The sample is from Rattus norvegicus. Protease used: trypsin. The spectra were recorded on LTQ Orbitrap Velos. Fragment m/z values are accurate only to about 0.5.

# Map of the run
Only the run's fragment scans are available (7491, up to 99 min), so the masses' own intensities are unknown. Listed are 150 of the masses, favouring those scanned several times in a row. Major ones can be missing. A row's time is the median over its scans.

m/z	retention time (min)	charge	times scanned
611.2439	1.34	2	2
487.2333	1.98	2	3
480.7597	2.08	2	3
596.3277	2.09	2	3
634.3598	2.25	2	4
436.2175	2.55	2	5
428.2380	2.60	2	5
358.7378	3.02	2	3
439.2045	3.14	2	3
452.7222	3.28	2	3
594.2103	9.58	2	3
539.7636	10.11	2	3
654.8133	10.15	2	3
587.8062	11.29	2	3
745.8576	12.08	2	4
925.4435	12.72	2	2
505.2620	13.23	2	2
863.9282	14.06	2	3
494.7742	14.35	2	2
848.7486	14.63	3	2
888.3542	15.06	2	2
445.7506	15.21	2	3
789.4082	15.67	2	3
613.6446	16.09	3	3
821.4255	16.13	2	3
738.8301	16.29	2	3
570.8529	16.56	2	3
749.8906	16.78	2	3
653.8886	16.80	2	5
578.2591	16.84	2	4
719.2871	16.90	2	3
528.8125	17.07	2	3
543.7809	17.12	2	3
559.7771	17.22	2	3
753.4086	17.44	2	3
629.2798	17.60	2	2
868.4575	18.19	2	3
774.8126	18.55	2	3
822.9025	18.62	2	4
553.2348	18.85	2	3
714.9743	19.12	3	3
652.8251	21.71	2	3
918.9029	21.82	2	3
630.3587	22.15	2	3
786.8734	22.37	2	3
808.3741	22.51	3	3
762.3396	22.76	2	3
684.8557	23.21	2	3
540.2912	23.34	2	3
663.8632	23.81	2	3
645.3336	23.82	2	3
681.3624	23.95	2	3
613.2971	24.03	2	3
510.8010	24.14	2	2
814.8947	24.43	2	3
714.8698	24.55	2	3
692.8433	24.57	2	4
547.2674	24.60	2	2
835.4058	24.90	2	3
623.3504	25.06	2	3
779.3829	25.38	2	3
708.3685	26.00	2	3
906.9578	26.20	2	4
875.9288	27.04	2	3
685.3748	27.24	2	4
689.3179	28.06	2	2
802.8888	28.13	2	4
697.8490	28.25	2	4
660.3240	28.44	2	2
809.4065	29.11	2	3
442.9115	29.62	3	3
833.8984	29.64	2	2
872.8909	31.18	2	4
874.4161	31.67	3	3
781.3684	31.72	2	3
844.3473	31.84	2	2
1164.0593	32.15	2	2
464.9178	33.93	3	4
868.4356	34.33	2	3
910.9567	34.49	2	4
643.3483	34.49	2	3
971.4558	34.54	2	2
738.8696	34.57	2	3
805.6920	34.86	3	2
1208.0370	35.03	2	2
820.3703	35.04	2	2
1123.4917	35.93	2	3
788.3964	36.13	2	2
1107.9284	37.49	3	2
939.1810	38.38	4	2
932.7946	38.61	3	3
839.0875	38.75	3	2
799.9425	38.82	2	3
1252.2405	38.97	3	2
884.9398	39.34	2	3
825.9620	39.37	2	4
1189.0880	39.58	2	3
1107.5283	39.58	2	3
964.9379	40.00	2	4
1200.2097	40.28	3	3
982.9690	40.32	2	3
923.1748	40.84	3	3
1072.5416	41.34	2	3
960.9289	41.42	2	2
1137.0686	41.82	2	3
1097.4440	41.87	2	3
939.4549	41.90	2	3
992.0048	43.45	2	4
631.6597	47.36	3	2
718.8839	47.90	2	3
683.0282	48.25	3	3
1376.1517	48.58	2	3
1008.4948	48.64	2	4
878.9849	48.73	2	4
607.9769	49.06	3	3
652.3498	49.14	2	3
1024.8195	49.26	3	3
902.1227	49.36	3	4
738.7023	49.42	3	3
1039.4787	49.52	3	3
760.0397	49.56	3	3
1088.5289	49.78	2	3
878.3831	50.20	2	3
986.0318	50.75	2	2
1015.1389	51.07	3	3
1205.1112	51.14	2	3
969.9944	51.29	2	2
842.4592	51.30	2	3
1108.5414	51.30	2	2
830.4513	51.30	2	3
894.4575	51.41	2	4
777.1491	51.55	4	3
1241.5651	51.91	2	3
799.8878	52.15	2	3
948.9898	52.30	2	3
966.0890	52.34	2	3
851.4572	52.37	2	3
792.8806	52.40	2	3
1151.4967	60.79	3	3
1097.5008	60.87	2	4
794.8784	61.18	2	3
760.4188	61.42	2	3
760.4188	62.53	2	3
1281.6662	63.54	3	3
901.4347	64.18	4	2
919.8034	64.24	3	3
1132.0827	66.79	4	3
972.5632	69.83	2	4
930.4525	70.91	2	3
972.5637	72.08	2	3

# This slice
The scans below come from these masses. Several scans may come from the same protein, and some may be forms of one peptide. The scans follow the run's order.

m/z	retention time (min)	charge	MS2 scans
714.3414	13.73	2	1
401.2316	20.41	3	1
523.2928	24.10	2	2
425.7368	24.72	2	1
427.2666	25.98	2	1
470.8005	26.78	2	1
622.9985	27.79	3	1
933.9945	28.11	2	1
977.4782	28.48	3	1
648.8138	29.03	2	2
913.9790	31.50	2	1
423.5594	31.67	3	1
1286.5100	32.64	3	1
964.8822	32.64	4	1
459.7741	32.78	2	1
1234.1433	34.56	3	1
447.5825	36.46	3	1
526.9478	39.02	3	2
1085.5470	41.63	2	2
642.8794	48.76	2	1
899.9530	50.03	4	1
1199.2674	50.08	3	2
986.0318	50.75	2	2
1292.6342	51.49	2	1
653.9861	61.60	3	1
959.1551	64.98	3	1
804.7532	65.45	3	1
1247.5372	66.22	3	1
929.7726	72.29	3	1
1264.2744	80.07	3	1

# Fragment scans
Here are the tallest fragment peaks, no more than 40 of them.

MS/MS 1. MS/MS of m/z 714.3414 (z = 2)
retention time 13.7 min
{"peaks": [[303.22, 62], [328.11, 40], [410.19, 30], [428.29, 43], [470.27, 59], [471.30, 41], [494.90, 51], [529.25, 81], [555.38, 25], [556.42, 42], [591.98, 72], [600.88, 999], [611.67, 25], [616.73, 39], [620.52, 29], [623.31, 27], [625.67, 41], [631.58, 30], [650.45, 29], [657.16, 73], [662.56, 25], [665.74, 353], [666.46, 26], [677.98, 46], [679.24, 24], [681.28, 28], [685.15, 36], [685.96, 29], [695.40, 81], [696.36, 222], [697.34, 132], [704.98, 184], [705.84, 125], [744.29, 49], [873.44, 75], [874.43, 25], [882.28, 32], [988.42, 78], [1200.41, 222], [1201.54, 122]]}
Candidate sequences: {"NLPDDENTPEKR": "99%"}
From: Recoverin (Rcvrn, Q8VH47)
Fragment assignments:
303.22 y2
529.25 y4
744.29 y6
873.44 y7
988.42 y8
494.90 y8^2
1200.41 y10
600.88 y10^2
882.28 b8-NH3
704.98 precursor-H2O^2
874.43 y7 M+1
1201.54 y10 M+1

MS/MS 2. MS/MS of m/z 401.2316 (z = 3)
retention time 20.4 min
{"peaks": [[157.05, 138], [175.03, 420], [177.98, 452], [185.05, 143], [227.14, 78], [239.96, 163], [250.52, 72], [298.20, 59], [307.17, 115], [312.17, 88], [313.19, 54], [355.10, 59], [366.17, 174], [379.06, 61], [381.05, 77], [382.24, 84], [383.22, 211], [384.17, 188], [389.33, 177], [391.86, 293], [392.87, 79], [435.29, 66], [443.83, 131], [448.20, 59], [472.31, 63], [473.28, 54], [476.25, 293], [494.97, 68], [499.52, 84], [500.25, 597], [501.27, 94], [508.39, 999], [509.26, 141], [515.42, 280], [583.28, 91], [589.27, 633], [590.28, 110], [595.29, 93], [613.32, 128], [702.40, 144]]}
Candidate sequences: {"RGVYLLTSHR": "99%"}
From: Retinol-binding protein 3 (Rbp3, G3V8Q4)
Fragment assignments:
175.03 y1
312.17 y2
500.25 y4
250.52 y4^2
613.32 y5
307.17 y5^2
494.97 y8^2
313.19 b3
476.25 b4
589.27 b5
702.40 b6
595.29 y5-H2O
298.20 y5-H2O^2
448.20 a4
157.05 y1-H2O or b3^2
501.27 y4 M+1
590.28 b5 M+1

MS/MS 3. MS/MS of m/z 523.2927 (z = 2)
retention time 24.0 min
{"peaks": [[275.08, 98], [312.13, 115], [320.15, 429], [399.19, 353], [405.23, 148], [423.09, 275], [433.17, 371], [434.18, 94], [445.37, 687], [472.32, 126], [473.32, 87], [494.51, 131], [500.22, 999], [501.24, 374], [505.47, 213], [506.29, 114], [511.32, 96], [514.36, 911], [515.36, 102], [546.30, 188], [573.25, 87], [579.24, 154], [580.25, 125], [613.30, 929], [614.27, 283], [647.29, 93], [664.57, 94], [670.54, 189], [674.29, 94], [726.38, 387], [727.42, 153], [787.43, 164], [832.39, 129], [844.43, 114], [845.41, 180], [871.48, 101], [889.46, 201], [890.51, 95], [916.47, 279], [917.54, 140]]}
Compared with scan 2, the neutral mass is about 156.10 Da lighter. Shared peaks include that scan's y2, y4 and y5. Moved by the same mass: that scan's b4 to 320.15 (b3 here), b5 to 433.17 (b4 here), b6 to 546.30 (b5 here).
Candidate sequences: {"GVYLLTSHR": "99%"}
From: Retinol-binding protein 3 (Rbp3, G3V8Q4)
Fragment assignments:
312.13 y2
399.19 y3
500.22 y4
613.30 y5
726.38 y6
889.46 y7
445.37 y7^2
320.15 b3
433.17 b4
546.30 b5
647.29 b6
871.48 b8
405.23 a4
514.36 precursor-H2O^2
434.18 b4 M+1
501.24 y4 M+1
614.27 y5 M+1
727.42 y6 M+1
890.51 y7 M+1

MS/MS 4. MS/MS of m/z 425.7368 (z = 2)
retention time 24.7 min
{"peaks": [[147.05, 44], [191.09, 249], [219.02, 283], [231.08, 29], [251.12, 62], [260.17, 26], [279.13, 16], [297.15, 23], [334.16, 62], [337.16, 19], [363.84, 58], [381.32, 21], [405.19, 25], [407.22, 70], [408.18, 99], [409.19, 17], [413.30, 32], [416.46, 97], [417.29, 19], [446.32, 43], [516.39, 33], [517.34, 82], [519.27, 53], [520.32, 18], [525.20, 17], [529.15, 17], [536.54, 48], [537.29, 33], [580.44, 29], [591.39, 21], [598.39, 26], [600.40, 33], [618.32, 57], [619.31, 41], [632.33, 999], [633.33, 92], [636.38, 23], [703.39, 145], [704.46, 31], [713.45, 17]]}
Candidate sequences: {"FADASVLK": "99%"}
From: Retinol-binding protein 3 (Rbp3, G3V8Q4)
Fragment assignments:
147.05 y1
260.17 y2
446.32 y4
517.34 y5
632.33 y6
703.39 y7
219.02 b2
334.16 b3
405.19 b4
591.39 b6
191.09 a2
416.46 precursor-H2O^2
633.33 y6 M+1

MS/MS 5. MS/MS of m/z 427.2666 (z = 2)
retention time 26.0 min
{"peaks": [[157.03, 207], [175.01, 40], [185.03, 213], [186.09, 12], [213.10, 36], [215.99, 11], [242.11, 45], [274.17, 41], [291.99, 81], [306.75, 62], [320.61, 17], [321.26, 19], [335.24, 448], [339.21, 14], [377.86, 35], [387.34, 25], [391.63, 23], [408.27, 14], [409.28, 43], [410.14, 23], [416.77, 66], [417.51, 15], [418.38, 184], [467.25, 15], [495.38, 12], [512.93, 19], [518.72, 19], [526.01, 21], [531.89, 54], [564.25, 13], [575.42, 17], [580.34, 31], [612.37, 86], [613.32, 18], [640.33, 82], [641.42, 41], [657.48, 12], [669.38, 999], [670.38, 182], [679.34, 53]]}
Candidate sequences: {"AIGPQLVR": "99%"}
From: Retinol-binding protein 3 (Rbp3, G3V8Q4)
Fragment assignments:
175.01 y1
274.17 y2
387.34 y3
612.37 y5
306.75 y5^2
669.38 y6
335.24 y6^2
391.63 y7^2
185.03 b2
242.11 b3
339.21 b4
467.25 b5
580.34 b6
679.34 b7
157.03 a2 or y1-H2O
418.38 precursor-H2O^2
613.32 y5 M+1
670.38 y6 M+1

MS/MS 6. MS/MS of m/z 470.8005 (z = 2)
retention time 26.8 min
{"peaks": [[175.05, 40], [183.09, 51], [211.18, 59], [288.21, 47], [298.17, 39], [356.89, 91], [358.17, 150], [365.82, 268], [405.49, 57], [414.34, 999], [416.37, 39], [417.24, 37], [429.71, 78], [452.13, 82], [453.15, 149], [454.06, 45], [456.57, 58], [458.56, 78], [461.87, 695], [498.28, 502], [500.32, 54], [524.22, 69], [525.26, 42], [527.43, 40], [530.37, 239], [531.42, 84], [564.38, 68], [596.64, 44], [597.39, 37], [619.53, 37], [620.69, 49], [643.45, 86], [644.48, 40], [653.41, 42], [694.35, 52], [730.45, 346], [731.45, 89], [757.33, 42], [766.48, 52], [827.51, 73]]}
Candidate sequences: {"LPSLNKLR": "99%"}
From: Acidic leucine-rich nuclear phosphoprotein 32 family member E (Anp32e, Q5XIE0)
Fragment assignments:
175.05 y1
288.21 y2
416.37 y3
530.37 y4
643.45 y5
730.45 y6
365.82 y6^2
827.51 y7
414.34 y7^2
211.18 b2
298.17 b3
525.26 b5
653.41 b6
766.48 b7
356.89 y6-H2O^2
183.09 a2
461.87 precursor-H2O^2
531.42 y4 M+1
644.48 y5 M+1
731.45 y6 M+1

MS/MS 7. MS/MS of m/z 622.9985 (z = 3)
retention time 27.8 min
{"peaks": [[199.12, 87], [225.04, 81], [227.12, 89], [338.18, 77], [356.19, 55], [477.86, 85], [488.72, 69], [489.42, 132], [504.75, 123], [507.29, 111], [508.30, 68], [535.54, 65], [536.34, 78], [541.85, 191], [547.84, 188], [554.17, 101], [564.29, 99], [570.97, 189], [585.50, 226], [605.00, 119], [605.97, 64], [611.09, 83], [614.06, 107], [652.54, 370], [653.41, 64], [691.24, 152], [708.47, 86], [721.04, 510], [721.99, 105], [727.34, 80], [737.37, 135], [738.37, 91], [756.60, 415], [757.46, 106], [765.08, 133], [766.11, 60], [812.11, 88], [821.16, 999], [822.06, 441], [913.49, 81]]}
Candidate sequences: {"LLEAHYARPEIAEQAR": "90%"}
From: Retinol-binding protein 3 (Rbp3, G3V8Q4)
Fragment assignments:
913.49 y8
535.54 y9^2
570.97 y10^2
652.54 y11^2
721.04 y12^2
756.60 y13^2
504.75 y13^3
821.16 y14^2
547.84 y14^3
585.50 y15^3
227.12 b2
564.29 b5
727.34 b6
477.86 b8^2
338.18 b3-H2O
199.12 a2
536.34 a5

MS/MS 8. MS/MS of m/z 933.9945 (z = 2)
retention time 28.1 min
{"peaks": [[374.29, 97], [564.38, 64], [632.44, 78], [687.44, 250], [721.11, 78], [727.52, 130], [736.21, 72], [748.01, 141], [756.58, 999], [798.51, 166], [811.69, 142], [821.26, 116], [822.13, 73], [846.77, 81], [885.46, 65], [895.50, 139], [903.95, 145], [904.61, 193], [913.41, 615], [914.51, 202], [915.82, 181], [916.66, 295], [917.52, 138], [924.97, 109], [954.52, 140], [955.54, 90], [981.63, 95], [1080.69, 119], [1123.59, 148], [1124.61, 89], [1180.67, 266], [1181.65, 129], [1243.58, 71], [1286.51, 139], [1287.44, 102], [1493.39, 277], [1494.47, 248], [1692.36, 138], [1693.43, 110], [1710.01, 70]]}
The same neutral mass as scan 7, in a different charge state and at about the same time. The peaks in common include that scan's b5, b6, y8, y12^2, y13^2 and y14^2.
Candidate sequences: {"LLEAHYARPEIAEQAR": "99%"}
From: Retinol-binding protein 3 (Rbp3, G3V8Q4)
Fragment assignments:
374.29 y3
687.44 y6
913.41 y8
721.11 y12^2
756.58 y13^2
821.26 y14^2
564.38 b5
727.52 b6
798.51 b7
954.52 b8
1180.67 b10
811.69 b14^2
895.50 y8-H2O
1123.59 y10-NH3
924.97 precursor-H2O^2
914.51 y8 M+1
955.54 b8 M+1
1124.61 y10-NH3 M+1
1181.65 b10 M+1

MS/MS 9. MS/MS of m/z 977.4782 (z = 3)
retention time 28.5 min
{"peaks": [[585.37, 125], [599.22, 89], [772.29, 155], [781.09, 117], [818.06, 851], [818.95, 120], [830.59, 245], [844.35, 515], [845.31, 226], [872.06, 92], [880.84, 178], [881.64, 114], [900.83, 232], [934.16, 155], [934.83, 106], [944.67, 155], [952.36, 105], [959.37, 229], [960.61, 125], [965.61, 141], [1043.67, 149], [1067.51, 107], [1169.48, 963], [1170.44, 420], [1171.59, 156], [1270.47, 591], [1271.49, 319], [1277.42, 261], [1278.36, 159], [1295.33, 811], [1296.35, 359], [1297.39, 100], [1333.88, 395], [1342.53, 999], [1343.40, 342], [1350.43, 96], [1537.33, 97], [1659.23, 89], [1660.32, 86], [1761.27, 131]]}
Candidate sequences: {"ETPSRPETGPNEPPAVTPEVPKEEDAR at M+1": "90%"}
From: Retinol-binding protein 3 (Rbp3, G3V8Q4)
Fragment assignments:
844.35 y7
1169.48 y10
585.37 y10^2
1270.47 y11
818.06 y15^2
1067.51 y20^2
1350.43 y25^2
934.16 y26^3
1295.33 b12
830.59 b16^2
880.84 b17^2
1043.67 b20^2
1342.53 b25^2
1277.42 b12-H2O
872.06 b17-H2O^2
772.29 b15-NH3^2 or b15-H2O^2
781.09 b15^2 or y22-H2O^3
845.31 y7 M+1
1170.44 y10 M+1
1271.49 y11 M+1
1278.36 b12-H2O M+1
1296.35 b12 M+1

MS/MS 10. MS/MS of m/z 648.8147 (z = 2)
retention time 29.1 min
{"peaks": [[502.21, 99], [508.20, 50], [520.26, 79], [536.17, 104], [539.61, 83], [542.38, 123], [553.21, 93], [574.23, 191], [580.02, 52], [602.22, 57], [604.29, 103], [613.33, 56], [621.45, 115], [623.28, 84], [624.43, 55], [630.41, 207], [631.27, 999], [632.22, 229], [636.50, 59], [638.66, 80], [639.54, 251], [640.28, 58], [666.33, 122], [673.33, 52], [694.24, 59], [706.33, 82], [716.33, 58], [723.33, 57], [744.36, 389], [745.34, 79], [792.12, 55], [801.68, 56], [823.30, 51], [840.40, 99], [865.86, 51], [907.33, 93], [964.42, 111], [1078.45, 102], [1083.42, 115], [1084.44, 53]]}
Candidate sequences: {"AFNGYLGPDQSK": "99%"}
From: S-formylglutathione hydrolase (Esd, B0BNE5)
Fragment assignments:
574.23 y5
631.27 y6
744.36 y7
907.33 y8
964.42 y9
1078.45 y10
553.21 b5
666.33 b6
723.33 b7
604.29 y11-H2O^2
536.17 b5-NH3
706.33 b7-NH3
632.22 y6 M+1
745.34 y7 M+1

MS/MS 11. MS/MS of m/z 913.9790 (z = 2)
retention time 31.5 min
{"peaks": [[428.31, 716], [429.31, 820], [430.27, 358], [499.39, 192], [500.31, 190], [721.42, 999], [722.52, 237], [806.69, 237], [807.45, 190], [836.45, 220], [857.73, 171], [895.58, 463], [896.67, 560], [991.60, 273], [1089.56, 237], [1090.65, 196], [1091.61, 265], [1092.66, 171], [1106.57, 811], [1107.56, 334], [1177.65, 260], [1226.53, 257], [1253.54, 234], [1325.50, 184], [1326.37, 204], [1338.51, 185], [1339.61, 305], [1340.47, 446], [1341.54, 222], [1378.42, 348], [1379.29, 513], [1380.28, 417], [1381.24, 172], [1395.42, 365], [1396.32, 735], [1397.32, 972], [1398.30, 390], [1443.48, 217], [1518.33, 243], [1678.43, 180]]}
Candidate sequences: {"NIRHEVLEDNVGYLR": "90%"}
From: Retinol-binding protein 3 (Rbp3, G3V8Q4)
Fragment assignments:
721.42 y6
836.45 y7
1177.65 y10
1443.48 y12
991.60 b8
1106.57 b9
1089.56 b9-NH3
722.52 y6 M+1
1090.65 b9-NH3 M+1
1107.56 b9 M+1

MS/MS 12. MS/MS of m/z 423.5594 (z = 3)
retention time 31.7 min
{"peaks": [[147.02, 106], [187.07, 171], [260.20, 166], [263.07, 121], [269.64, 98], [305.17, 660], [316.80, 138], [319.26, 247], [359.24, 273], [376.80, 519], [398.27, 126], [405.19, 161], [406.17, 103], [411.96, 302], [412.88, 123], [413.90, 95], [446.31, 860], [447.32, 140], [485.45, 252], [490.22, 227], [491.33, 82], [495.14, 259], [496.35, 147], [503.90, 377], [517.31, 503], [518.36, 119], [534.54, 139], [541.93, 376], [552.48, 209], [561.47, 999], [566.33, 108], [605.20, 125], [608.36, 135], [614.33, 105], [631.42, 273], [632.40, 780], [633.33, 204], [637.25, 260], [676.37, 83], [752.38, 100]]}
Against scan 4, the neutral mass is about 418.20 Da heavier. Shared peaks include that scan's y1, y2, y4, y5 and y6. Shifted by that mass: that scan's b2 to 637.25 (b5 here), b3 to 752.38 (b6 here).
Candidate sequences: {"FDRFADASVLK": "99%"}
From: Retinol-binding protein 3 (Rbp3, G3V8Q4)
Fragment assignments:
147.02 y1
260.20 y2
359.24 y3
446.31 y4
517.31 y5
632.40 y6
316.80 y6^2
503.90 y9^2
561.47 y10^2
263.07 b2
566.33 b4
637.25 b5
319.26 b5^2
752.38 b6
376.80 b6^2
411.96 b7^2
614.33 y6-H2O
447.32 y4 M+1
518.36 y5 M+1
633.33 y6 M+1

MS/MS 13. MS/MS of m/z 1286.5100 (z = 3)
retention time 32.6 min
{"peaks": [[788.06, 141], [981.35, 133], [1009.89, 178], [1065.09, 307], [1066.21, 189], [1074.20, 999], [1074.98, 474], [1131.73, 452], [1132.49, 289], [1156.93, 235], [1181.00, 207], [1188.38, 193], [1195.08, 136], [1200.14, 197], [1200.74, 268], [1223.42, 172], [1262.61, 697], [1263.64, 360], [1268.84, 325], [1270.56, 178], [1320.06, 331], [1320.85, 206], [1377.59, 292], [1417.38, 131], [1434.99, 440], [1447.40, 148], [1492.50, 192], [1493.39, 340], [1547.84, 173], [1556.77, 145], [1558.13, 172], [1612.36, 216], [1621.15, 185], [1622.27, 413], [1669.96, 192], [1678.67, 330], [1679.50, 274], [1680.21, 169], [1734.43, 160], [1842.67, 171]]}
Candidate sequences: {"EEIQDEEDDDDYVDEGEEEEEEEEEGPRGEKR at M+1": "90%"}
From: Acidic leucine-rich nuclear phosphoprotein 32 family member E (Anp32e, Q5XIE0)
Fragment assignments:
981.35 y16^2
1009.89 y17^2
1074.20 y18^2
1131.73 y19^2
1181.00 y20^2
1262.61 y21^2
1320.06 y22^2
1377.59 y23^2
1434.99 y24^2
1492.50 y25^2
1558.13 b26^2
1065.09 y18-H2O^2

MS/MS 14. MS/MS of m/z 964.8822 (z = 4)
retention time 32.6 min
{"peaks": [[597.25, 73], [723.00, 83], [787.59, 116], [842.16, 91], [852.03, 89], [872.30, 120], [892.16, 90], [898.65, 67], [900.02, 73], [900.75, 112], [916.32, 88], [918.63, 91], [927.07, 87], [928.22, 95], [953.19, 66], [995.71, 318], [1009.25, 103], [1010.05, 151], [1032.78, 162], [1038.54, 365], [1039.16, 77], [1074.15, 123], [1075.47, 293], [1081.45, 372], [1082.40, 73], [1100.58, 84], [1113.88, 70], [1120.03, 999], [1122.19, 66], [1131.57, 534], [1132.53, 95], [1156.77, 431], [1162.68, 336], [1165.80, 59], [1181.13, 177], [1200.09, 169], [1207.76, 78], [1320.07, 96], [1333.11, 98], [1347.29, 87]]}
Candidate sequences: {"EEIQDEEDDDDYVDEGEEEEEEEEEGPRGEKR": "99%"}
From: Acidic leucine-rich nuclear phosphoprotein 32 family member E (Anp32e, Q5XIE0)
Fragment assignments:
723.00 y12^2
852.03 y14^2
916.32 y15^2
1009.25 y17^2
1074.15 y18^2
1131.57 y19^2
1181.13 y20^2
842.16 y21^3
1320.07 y22^2
995.71 y25^3
1038.54 y26^3
1081.45 y27^3
1120.03 y28^3
1162.68 y29^3
597.25 b5-H2O
1075.47 a9 or y27-H2O^3

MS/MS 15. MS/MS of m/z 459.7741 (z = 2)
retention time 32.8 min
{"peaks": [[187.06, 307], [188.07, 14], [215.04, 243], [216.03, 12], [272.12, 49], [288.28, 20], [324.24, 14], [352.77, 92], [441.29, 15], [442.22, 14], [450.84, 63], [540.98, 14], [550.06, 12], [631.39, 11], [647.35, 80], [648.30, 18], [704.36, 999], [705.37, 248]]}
Candidate sequences: {"TLGPYVLR": "99%"}
From: Retinol-binding protein 3 (Rbp3, G3V8Q4)
Fragment assignments:
647.35 y5
704.36 y6
352.77 y6^2
215.04 b2
272.12 b3
187.06 a2
450.84 precursor-H2O^2
648.30 y5 M+1
705.37 y6 M+1

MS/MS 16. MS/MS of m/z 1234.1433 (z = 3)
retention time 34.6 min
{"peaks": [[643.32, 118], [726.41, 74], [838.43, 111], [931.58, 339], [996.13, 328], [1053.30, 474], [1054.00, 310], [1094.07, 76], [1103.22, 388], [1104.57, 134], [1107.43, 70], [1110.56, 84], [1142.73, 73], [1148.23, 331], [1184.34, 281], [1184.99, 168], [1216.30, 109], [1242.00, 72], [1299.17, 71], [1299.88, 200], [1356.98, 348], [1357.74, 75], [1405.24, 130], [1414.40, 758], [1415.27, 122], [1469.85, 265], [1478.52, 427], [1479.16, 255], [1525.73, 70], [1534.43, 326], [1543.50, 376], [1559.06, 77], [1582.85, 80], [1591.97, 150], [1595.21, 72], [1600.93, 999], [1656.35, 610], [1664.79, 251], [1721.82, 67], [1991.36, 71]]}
Against scan 14, the neutral mass is about 156.09 Da lighter. Shifted by that mass, divided by the ion's charge: scan 14's y15^2 to 838.43 (y14^2 here), y17^2 to 931.58 (y16^2 here), y18^2 to 996.13 (y17^2 here), y19^2 to 1053.30 (y18^2 here), y22^2 to 1242.00 (y21^2 here).
Candidate sequences: {"EEIQDEEDDDDYVDEGEEEEEEEEEGPRGEK": "99%"}
From: Acidic leucine-rich nuclear phosphoprotein 32 family member E (Anp32e, Q5XIE0)
Fragment assignments:
643.32 y6
838.43 y14^2
931.58 y16^2
996.13 y17^2
1053.30 y18^2
1184.34 y20^2
1242.00 y21^2
1299.88 y22^2
1356.98 y23^2
1414.40 y24^2
1479.16 y25^2
1543.50 y26^2
1600.93 y27^2
1664.79 y28^2
1110.56 y28^3
1721.82 y29^2
1148.23 y29^3
1094.07 y19-H2O^2
1591.97 y27-H2O^2
1656.35 y28-H2O^2
1104.57 y28-H2O^3
726.41 b6-H2O
1103.22 y19^2 or b9

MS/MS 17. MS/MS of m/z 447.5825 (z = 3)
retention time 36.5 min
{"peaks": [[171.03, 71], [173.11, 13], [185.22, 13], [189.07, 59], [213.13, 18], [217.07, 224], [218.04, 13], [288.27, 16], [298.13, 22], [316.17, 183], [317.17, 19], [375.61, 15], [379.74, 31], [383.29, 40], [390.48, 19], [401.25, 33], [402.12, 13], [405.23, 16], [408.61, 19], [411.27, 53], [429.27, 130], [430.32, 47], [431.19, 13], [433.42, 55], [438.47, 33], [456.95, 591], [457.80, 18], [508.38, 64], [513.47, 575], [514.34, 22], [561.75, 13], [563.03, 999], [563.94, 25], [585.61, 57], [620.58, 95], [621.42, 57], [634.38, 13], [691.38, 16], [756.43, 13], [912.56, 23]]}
Candidate sequences: {"TDVLPGHLGYLR": "99%"}
From: Retinol-binding protein 3 (Rbp3, G3V8Q4)
Fragment assignments:
379.74 y6^2
912.56 y8
456.95 y8^2
513.47 y9^2
563.03 y10^2
620.58 y11^2
217.07 b2
316.17 b3
429.27 b4
298.13 b3-H2O
411.27 b4-H2O
189.07 a2
401.25 a4
430.32 b4 M+1

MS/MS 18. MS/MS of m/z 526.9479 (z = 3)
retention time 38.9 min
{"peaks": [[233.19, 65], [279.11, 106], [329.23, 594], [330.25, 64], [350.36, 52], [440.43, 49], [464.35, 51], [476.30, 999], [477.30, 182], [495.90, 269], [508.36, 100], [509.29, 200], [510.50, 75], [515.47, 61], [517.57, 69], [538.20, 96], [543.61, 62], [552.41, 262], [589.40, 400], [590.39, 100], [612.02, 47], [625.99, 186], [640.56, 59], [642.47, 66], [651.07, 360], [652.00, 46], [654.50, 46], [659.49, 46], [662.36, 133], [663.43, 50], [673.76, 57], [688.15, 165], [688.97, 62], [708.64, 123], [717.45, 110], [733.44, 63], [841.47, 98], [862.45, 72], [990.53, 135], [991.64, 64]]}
Candidate sequences: {"YDGKVVAEQLFGPR": "99%"}
From: Retinaldehyde-binding protein 1 (Rlbp1, A6JC48)
Fragment assignments:
329.23 y3
476.30 y4
589.40 y5
717.45 y6
651.07 y12^2
708.64 y13^2
279.11 b2
464.35 b4
662.36 b6
733.44 b7
862.45 b8
990.53 b9
495.90 b9^2
552.41 b10^2
625.99 b11^2
654.50 b12^2
477.30 y4 M+1
590.39 y5 M+1
663.43 b6 M+1
991.64 b9 M+1

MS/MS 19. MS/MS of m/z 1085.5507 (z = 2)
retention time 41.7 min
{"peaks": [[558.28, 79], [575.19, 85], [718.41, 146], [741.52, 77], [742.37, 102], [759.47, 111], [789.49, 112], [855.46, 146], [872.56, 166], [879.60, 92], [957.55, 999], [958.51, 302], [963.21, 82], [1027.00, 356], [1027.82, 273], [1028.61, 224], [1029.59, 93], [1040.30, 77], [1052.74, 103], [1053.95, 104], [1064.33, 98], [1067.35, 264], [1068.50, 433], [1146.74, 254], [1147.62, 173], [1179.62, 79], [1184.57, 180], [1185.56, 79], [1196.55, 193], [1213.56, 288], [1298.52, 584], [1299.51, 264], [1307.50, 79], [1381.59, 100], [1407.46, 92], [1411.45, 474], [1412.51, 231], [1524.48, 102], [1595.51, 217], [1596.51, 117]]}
Candidate sequences: {"SNC(cam)NVAIINVGAPAAGMNAAVR": "90%"}
From: ATP-dependent 6-phosphofructokinase, platelet type (Pfkp, P47860)
Fragment assignments:
718.41 y7
789.49 y8
957.55 y10
1184.57 y13
1298.52 y14
1411.45 y15
575.19 b5
759.47 b7
872.56 b8
1213.56 b12
1381.59 b14
558.28 b5-NH3
741.52 b7-H2O
742.37 b7-NH3
855.46 b8-NH3
1068.50 b10-NH3
1196.55 b12-NH3
958.51 y10 M+1
1299.51 y14 M+1
1412.51 y15 M+1

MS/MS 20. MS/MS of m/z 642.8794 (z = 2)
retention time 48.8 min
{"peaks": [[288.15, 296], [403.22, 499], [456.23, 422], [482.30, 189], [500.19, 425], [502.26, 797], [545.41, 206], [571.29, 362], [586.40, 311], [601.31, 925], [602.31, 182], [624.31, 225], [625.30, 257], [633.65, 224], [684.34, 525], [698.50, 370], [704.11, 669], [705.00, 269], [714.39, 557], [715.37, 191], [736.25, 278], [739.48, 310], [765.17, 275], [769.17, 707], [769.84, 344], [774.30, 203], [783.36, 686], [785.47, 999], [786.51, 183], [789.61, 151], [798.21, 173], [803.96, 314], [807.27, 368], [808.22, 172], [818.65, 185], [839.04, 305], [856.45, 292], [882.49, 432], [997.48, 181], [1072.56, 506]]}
Candidate sequences: {"LVDTAALVVDLR": "99%"}
From: Retinol-binding protein 3 (Rbp3, G3V8Q4)
Fragment assignments:
288.15 y2
403.22 y3
502.26 y4
601.31 y5
714.39 y6
785.47 y7
856.45 y8
1072.56 y10
586.40 y11^2
500.19 b5
571.29 b6
684.34 b7
783.36 b8
882.49 b9
997.48 b10
482.30 b5-H2O
633.65 precursor-H2O^2
602.31 y5 M+1
715.37 y6 M+1
786.51 y7 M+1

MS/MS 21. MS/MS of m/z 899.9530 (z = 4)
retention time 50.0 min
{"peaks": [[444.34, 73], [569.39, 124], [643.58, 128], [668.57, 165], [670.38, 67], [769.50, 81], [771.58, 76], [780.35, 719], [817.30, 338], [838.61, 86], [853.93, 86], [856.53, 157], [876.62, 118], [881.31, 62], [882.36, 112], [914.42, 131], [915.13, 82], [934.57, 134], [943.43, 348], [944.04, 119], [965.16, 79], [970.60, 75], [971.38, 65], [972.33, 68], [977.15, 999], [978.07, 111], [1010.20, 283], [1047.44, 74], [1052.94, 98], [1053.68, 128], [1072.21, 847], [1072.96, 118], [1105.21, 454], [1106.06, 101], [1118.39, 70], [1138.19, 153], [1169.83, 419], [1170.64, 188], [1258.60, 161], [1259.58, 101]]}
Candidate sequences: {"ALVVGEVTSGGC(cam)QPPQTYHVDDTHLYITIPTAR at M+1": "98%"}
From: Retinol-binding protein 3 (Rbp3, G3V8Q4)
Fragment assignments:
444.34 y4
771.58 y7
934.57 y8
643.58 y11^2
876.62 y15^2
1072.96 y18^2
1169.83 y20^2
780.35 y20^3
943.43 y25^3
977.15 y26^3
1010.20 y27^3
1052.94 y28^3
1072.21 y29^3
1105.21 y30^3
1138.19 y31^3
569.39 b6
668.57 b7
769.50 b8
856.53 b9
970.60 b11
1258.60 b13
838.61 b9-H2O
1259.58 b13 M+1

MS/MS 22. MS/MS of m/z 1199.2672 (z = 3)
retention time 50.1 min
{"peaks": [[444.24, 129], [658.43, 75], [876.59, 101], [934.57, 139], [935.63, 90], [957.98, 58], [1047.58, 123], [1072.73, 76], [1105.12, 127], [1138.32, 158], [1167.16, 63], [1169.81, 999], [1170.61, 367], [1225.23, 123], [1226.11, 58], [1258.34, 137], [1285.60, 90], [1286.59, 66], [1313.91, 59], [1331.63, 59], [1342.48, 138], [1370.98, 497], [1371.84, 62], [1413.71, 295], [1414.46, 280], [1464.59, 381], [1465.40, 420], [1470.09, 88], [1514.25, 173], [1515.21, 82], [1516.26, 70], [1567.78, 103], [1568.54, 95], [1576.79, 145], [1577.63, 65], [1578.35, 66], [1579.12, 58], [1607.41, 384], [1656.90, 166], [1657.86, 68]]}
Candidate sequences: {"ALVVGEVTSGGC(cam)QPPQTYHVDDTHLYITIPTAR": "99%"}
From: Retinol-binding protein 3 (Rbp3, G3V8Q4)
Fragment assignments:
444.24 y4
658.43 y6
934.57 y8
1047.58 y9
1285.60 y11
876.59 y15^2
957.98 y16^2
1072.73 y18^2
1169.81 y20^2
1313.91 y22^2
1342.48 y23^2
1370.98 y24^2
1464.59 y26^2
1514.25 y27^2
1607.41 y29^2
1656.90 y30^2
1105.12 y30^3
1138.32 y31^3
1258.34 b13
1331.63 b25^2
1470.09 b27^2
1576.79 b29^2
1567.78 b29-H2O^2
935.63 y8 M+1
1286.59 y11 M+1

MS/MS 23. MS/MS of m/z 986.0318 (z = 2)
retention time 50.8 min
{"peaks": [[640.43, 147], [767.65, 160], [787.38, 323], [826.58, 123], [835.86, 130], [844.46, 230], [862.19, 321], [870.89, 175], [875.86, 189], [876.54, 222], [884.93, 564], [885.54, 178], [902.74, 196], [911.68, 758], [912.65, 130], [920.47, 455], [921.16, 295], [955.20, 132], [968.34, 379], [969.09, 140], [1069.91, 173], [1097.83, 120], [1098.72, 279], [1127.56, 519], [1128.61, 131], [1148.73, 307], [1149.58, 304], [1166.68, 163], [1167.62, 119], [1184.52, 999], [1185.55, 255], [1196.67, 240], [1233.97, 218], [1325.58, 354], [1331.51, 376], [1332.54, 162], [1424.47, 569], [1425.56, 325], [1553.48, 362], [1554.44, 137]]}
Candidate sequences: {"VVAEQLFGPRVEVENTAL": "99%"}
From: Retinaldehyde-binding protein 1 (Rlbp1, A6JC48)
Fragment assignments:
1127.56 y10
1184.52 y11
1331.51 y12
640.43 b6
787.38 b7
844.46 b8
1196.67 b11
1325.58 b12
1424.47 b13
884.93 b16^2
920.47 b17^2
1128.61 y10 M+1
1185.55 y11 M+1
1332.54 y12 M+1
1425.56 b13 M+1

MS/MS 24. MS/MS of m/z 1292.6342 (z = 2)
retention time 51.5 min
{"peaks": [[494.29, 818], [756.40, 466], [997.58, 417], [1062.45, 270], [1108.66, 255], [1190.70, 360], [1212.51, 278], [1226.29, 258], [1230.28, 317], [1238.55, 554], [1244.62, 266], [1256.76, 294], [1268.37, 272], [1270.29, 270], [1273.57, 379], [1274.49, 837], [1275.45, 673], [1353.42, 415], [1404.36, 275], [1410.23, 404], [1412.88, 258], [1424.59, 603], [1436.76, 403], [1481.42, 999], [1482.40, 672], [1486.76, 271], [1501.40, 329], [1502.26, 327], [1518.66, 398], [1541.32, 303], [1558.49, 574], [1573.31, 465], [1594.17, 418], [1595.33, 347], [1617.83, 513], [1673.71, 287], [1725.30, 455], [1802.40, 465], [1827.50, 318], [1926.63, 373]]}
Candidate sequences: not identified

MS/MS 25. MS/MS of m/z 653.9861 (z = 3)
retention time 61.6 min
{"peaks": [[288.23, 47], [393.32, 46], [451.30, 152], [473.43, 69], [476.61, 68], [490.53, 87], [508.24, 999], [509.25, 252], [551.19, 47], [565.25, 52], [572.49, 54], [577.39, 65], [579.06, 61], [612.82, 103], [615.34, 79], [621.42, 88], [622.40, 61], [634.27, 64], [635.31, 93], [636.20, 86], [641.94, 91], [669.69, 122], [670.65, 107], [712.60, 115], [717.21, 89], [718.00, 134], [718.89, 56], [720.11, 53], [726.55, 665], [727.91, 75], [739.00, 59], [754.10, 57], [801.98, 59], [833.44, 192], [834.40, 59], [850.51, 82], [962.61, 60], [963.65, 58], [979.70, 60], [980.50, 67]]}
Candidate sequences: {"FSFHTNVFEDNIGYLR at M+1": "99%"}
From: Retinol-binding protein 3 (Rbp3, G3V8Q4)
Fragment assignments:
288.23 y2
451.30 y3
508.24 y4
621.42 y5
850.51 y7
490.53 y8^2
833.44 b7
980.50 b8
612.82 b10^2
669.69 b11^2
726.55 b12^2
509.25 y4 M+1
834.40 b7 M+1

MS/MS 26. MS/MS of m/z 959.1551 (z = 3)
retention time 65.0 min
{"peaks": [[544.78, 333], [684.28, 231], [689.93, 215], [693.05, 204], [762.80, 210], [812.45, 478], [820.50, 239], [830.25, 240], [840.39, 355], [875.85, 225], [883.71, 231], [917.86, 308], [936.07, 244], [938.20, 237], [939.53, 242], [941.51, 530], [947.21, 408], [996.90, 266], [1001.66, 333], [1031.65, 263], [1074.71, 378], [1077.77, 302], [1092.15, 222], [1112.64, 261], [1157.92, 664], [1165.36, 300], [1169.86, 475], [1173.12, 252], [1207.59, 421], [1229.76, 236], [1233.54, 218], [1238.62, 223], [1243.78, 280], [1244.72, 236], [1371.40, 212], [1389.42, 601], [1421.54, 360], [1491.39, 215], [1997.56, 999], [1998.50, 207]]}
Candidate sequences: {"SVGATDGSSWEGVGVTPNVVVSSELALTR at M+1": "55%"}
From: Retinol-binding protein 3 (Rbp3, G3V8Q4), if the peptide is right
Fragment assignments:
1074.71 y10
693.05 y13^2
1077.77 b11
1233.54 b13
1243.78 b26^2
941.51 b20-H2O^2

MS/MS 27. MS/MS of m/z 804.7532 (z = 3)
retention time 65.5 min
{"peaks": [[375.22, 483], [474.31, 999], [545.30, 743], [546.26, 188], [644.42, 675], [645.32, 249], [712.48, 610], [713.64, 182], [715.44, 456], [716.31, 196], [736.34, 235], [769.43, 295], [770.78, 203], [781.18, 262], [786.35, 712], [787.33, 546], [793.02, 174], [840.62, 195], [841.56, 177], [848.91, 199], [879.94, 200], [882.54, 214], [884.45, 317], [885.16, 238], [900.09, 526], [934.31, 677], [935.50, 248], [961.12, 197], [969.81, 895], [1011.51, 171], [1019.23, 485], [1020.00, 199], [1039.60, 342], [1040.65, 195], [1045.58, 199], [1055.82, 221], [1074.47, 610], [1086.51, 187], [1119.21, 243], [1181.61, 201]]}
Candidate sequences: {"ELQELVQAQAASGEELAVAVAER at M+1": "99%"}
From: Retinaldehyde-binding protein 1 (Rlbp1, A6JC48)
Fragment assignments:
375.22 y3
474.31 y4
545.30 y5
644.42 y6
715.44 y7
1086.51 y10
786.35 y16^2
900.09 y18^2
712.48 b6
1039.60 b9
1181.61 b11
848.91 b16^2
884.45 b17^2
934.31 b18^2
969.81 b19^2
1019.23 b20^2
1119.21 b22^2
1045.58 b21-H2O^2
546.26 y5 M+1
645.32 y6 M+1
713.64 b6 M+1
716.31 y7 M+1
1040.65 b9 M+1

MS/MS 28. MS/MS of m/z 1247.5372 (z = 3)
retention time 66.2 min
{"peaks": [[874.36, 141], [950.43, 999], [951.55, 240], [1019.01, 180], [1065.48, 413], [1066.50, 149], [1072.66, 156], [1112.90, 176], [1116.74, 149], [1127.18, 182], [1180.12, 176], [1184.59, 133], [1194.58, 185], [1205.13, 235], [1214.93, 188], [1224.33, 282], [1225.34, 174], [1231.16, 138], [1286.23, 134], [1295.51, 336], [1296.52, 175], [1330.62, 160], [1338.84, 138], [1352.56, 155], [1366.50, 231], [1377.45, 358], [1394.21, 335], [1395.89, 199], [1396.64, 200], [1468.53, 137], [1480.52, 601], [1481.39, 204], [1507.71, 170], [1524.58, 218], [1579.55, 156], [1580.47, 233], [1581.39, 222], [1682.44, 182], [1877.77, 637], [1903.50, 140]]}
Candidate sequences: {"GC(cam)NIKGEDDSWDFGTGAGFFVNATEDPWNTNYR": "90%"}
From: S-formylglutathione hydrolase (Esd, B0BNE5)
Fragment assignments:
950.43 y7
1065.48 y8
1194.58 y9
1295.51 y10
1366.50 y11
1480.52 y12
1579.55 y13
874.36 b8
1377.45 b12
1524.58 b13
1682.44 b15
1338.84 b25^2
1395.89 b26^2
1231.16 y22-H2O^2
951.55 y7 M+1
1066.50 y8 M+1
1296.52 y10 M+1
1481.39 y12 M+1

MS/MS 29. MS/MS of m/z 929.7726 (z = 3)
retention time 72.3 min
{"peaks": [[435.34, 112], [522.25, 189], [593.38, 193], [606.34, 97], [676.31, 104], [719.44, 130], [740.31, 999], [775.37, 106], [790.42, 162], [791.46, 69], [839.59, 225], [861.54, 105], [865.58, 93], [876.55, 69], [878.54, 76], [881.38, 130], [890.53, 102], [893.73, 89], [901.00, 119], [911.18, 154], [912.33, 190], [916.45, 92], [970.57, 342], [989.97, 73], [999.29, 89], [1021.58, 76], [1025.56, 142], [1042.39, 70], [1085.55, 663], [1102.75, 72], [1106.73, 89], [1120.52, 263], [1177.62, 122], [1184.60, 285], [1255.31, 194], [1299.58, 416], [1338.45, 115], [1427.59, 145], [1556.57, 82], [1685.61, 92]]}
Candidate sequences: {"VLLDNYC(cam)FPENLMGMQAAIEQAMK at M+1": "90%"}
From: Retinol-binding protein 3 (Rbp3, G3V8Q4)
Fragment assignments:
606.34 y5
719.44 y6
790.42 y7
861.54 y8
1120.52 y10
1177.62 y11
881.38 y16^2
878.54 b7
1025.56 b8
740.31 b12^2
999.29 b17^2
1255.31 b22^2
1102.75 y10-H2O
890.53 b15-H2O^2
989.97 b17-H2O^2
791.46 y7 M+1

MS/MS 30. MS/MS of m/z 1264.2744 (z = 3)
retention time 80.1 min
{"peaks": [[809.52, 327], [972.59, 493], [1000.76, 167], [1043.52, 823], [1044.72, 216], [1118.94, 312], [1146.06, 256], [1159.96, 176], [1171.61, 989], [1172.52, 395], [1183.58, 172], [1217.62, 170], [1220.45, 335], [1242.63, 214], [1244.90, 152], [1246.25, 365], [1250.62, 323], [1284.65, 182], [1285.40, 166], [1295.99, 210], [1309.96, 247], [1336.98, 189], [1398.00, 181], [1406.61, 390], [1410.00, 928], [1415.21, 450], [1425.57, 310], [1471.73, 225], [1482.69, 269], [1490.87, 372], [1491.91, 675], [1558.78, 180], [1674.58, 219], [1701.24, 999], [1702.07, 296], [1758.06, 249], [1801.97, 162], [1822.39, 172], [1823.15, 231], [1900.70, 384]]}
Candidate sequences: {"VVMLFNIENWHC(cam)EEVTFDEILQAYC(cam)FILEK at M+1": "90%"}
From: Retinaldehyde-binding protein 1 (Rlbp1, A6JC48)
Fragment assignments:
809.52 y6
972.59 y7
1043.52 y8
1171.61 y9
1284.65 y10
1398.00 y11
1674.58 y26^2
1801.97 b14
1900.70 b15
1309.96 b21^2
1410.00 b23^2
1701.24 b27^2
1758.06 b28^2
1822.39 b29^2
1044.72 y8 M+1
1172.52 y9 M+1

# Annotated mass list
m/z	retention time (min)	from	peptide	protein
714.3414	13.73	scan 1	NLPDDENTPEKR	Rcvrn
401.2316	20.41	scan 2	RGVYLLTSHR	Rbp3
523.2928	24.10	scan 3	GVYLLTSHR	Rbp3
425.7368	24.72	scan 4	FADASVLK	Rbp3
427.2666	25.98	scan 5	AIGPQLVR	Rbp3
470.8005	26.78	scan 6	LPSLNKLR	Anp32e
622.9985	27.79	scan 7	LLEAHYARPEIAEQAR	Rbp3
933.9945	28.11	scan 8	LLEAHYARPEIAEQAR	Rbp3
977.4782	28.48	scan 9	ETPSRPETGPNEPPAVTPEVPKEEDAR at M+1	Rbp3
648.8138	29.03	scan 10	AFNGYLGPDQSK	Esd
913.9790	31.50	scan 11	NIRHEVLEDNVGYLR	Rbp3
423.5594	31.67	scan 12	FDRFADASVLK	Rbp3
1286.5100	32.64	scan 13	EEIQDEEDDDDYVDEGEEEEEEEEEGPRGEKR at M+1	Anp32e
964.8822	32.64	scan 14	EEIQDEEDDDDYVDEGEEEEEEEEEGPRGEKR	Anp32e
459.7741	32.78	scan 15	TLGPYVLR	Rbp3
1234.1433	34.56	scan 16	EEIQDEEDDDDYVDEGEEEEEEEEEGPRGEK	Anp32e
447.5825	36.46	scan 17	TDVLPGHLGYLR	Rbp3
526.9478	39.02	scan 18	YDGKVVAEQLFGPR	Rlbp1
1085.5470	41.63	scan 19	SNC(cam)NVAIINVGAPAAGMNAAVR	Pfkp
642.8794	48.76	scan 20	LVDTAALVVDLR	Rbp3
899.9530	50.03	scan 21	ALVVGEVTSGGC(cam)QPPQTYHVDDTHLYITIPTAR at M+1	Rbp3
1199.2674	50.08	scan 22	ALVVGEVTSGGC(cam)QPPQTYHVDDTHLYITIPTAR	Rbp3
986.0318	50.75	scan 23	VVAEQLFGPRVEVENTAL	Rlbp1
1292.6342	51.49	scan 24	no label	-
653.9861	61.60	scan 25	FSFHTNVFEDNIGYLR at M+1	Rbp3
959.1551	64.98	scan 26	SVGATDGSSWEGVGVTPNVVVSSELALTR at M+1 (uncertain)	Rbp3, if the peptide is right
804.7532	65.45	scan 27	ELQELVQAQAASGEELAVAVAER at M+1	Rlbp1
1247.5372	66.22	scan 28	GC(cam)NIKGEDDSWDFGTGAGFFVNATEDPWNTNYR	Esd
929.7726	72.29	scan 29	VLLDNYC(cam)FPENLMGMQAAIEQAMK at M+1	Rbp3
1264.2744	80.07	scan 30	VVMLFNIENWHC(cam)EEVTFDEILQAYC(cam)FILEK at M+1	Rlbp1

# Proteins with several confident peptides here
- Scans 2, 3, 4, 5, 7, 8, 9, 11, 12, 15, 17, 20, 21, 22, 25 and 29: 14 peptides of Retinol-binding protein 3 (Rbp3, G3V8Q4). These scans cover residues 34-57, 120-134, 394-420, 442-460, 533-542, 644-659, 734-745, 757-764, 770-781, 1029-1044 and 1162-1194 of its 1234 residues. Scan 26 may belong here too.
- Scans 6, 13, 14 and 16: 3 peptides of Acidic leucine-rich nuclear phosphoprotein 32 family member E (Anp32e, Q5XIE0). These scans cover residues 60-67 and 214-245 of its 258 residues.
- Scans 10 and 28: 2 peptides of S-formylglutathione hydrolase (Esd, B0BNE5). These scans cover residues 87-119 and 187-198 of its 282 residues.
- Scans 18, 23, 27 and 30: 4 peptides of Retinaldehyde-binding protein 1 (Rlbp1, A6JC48). These scans cover residues 65-87, 157-186 and 296-317 of its 317 residues.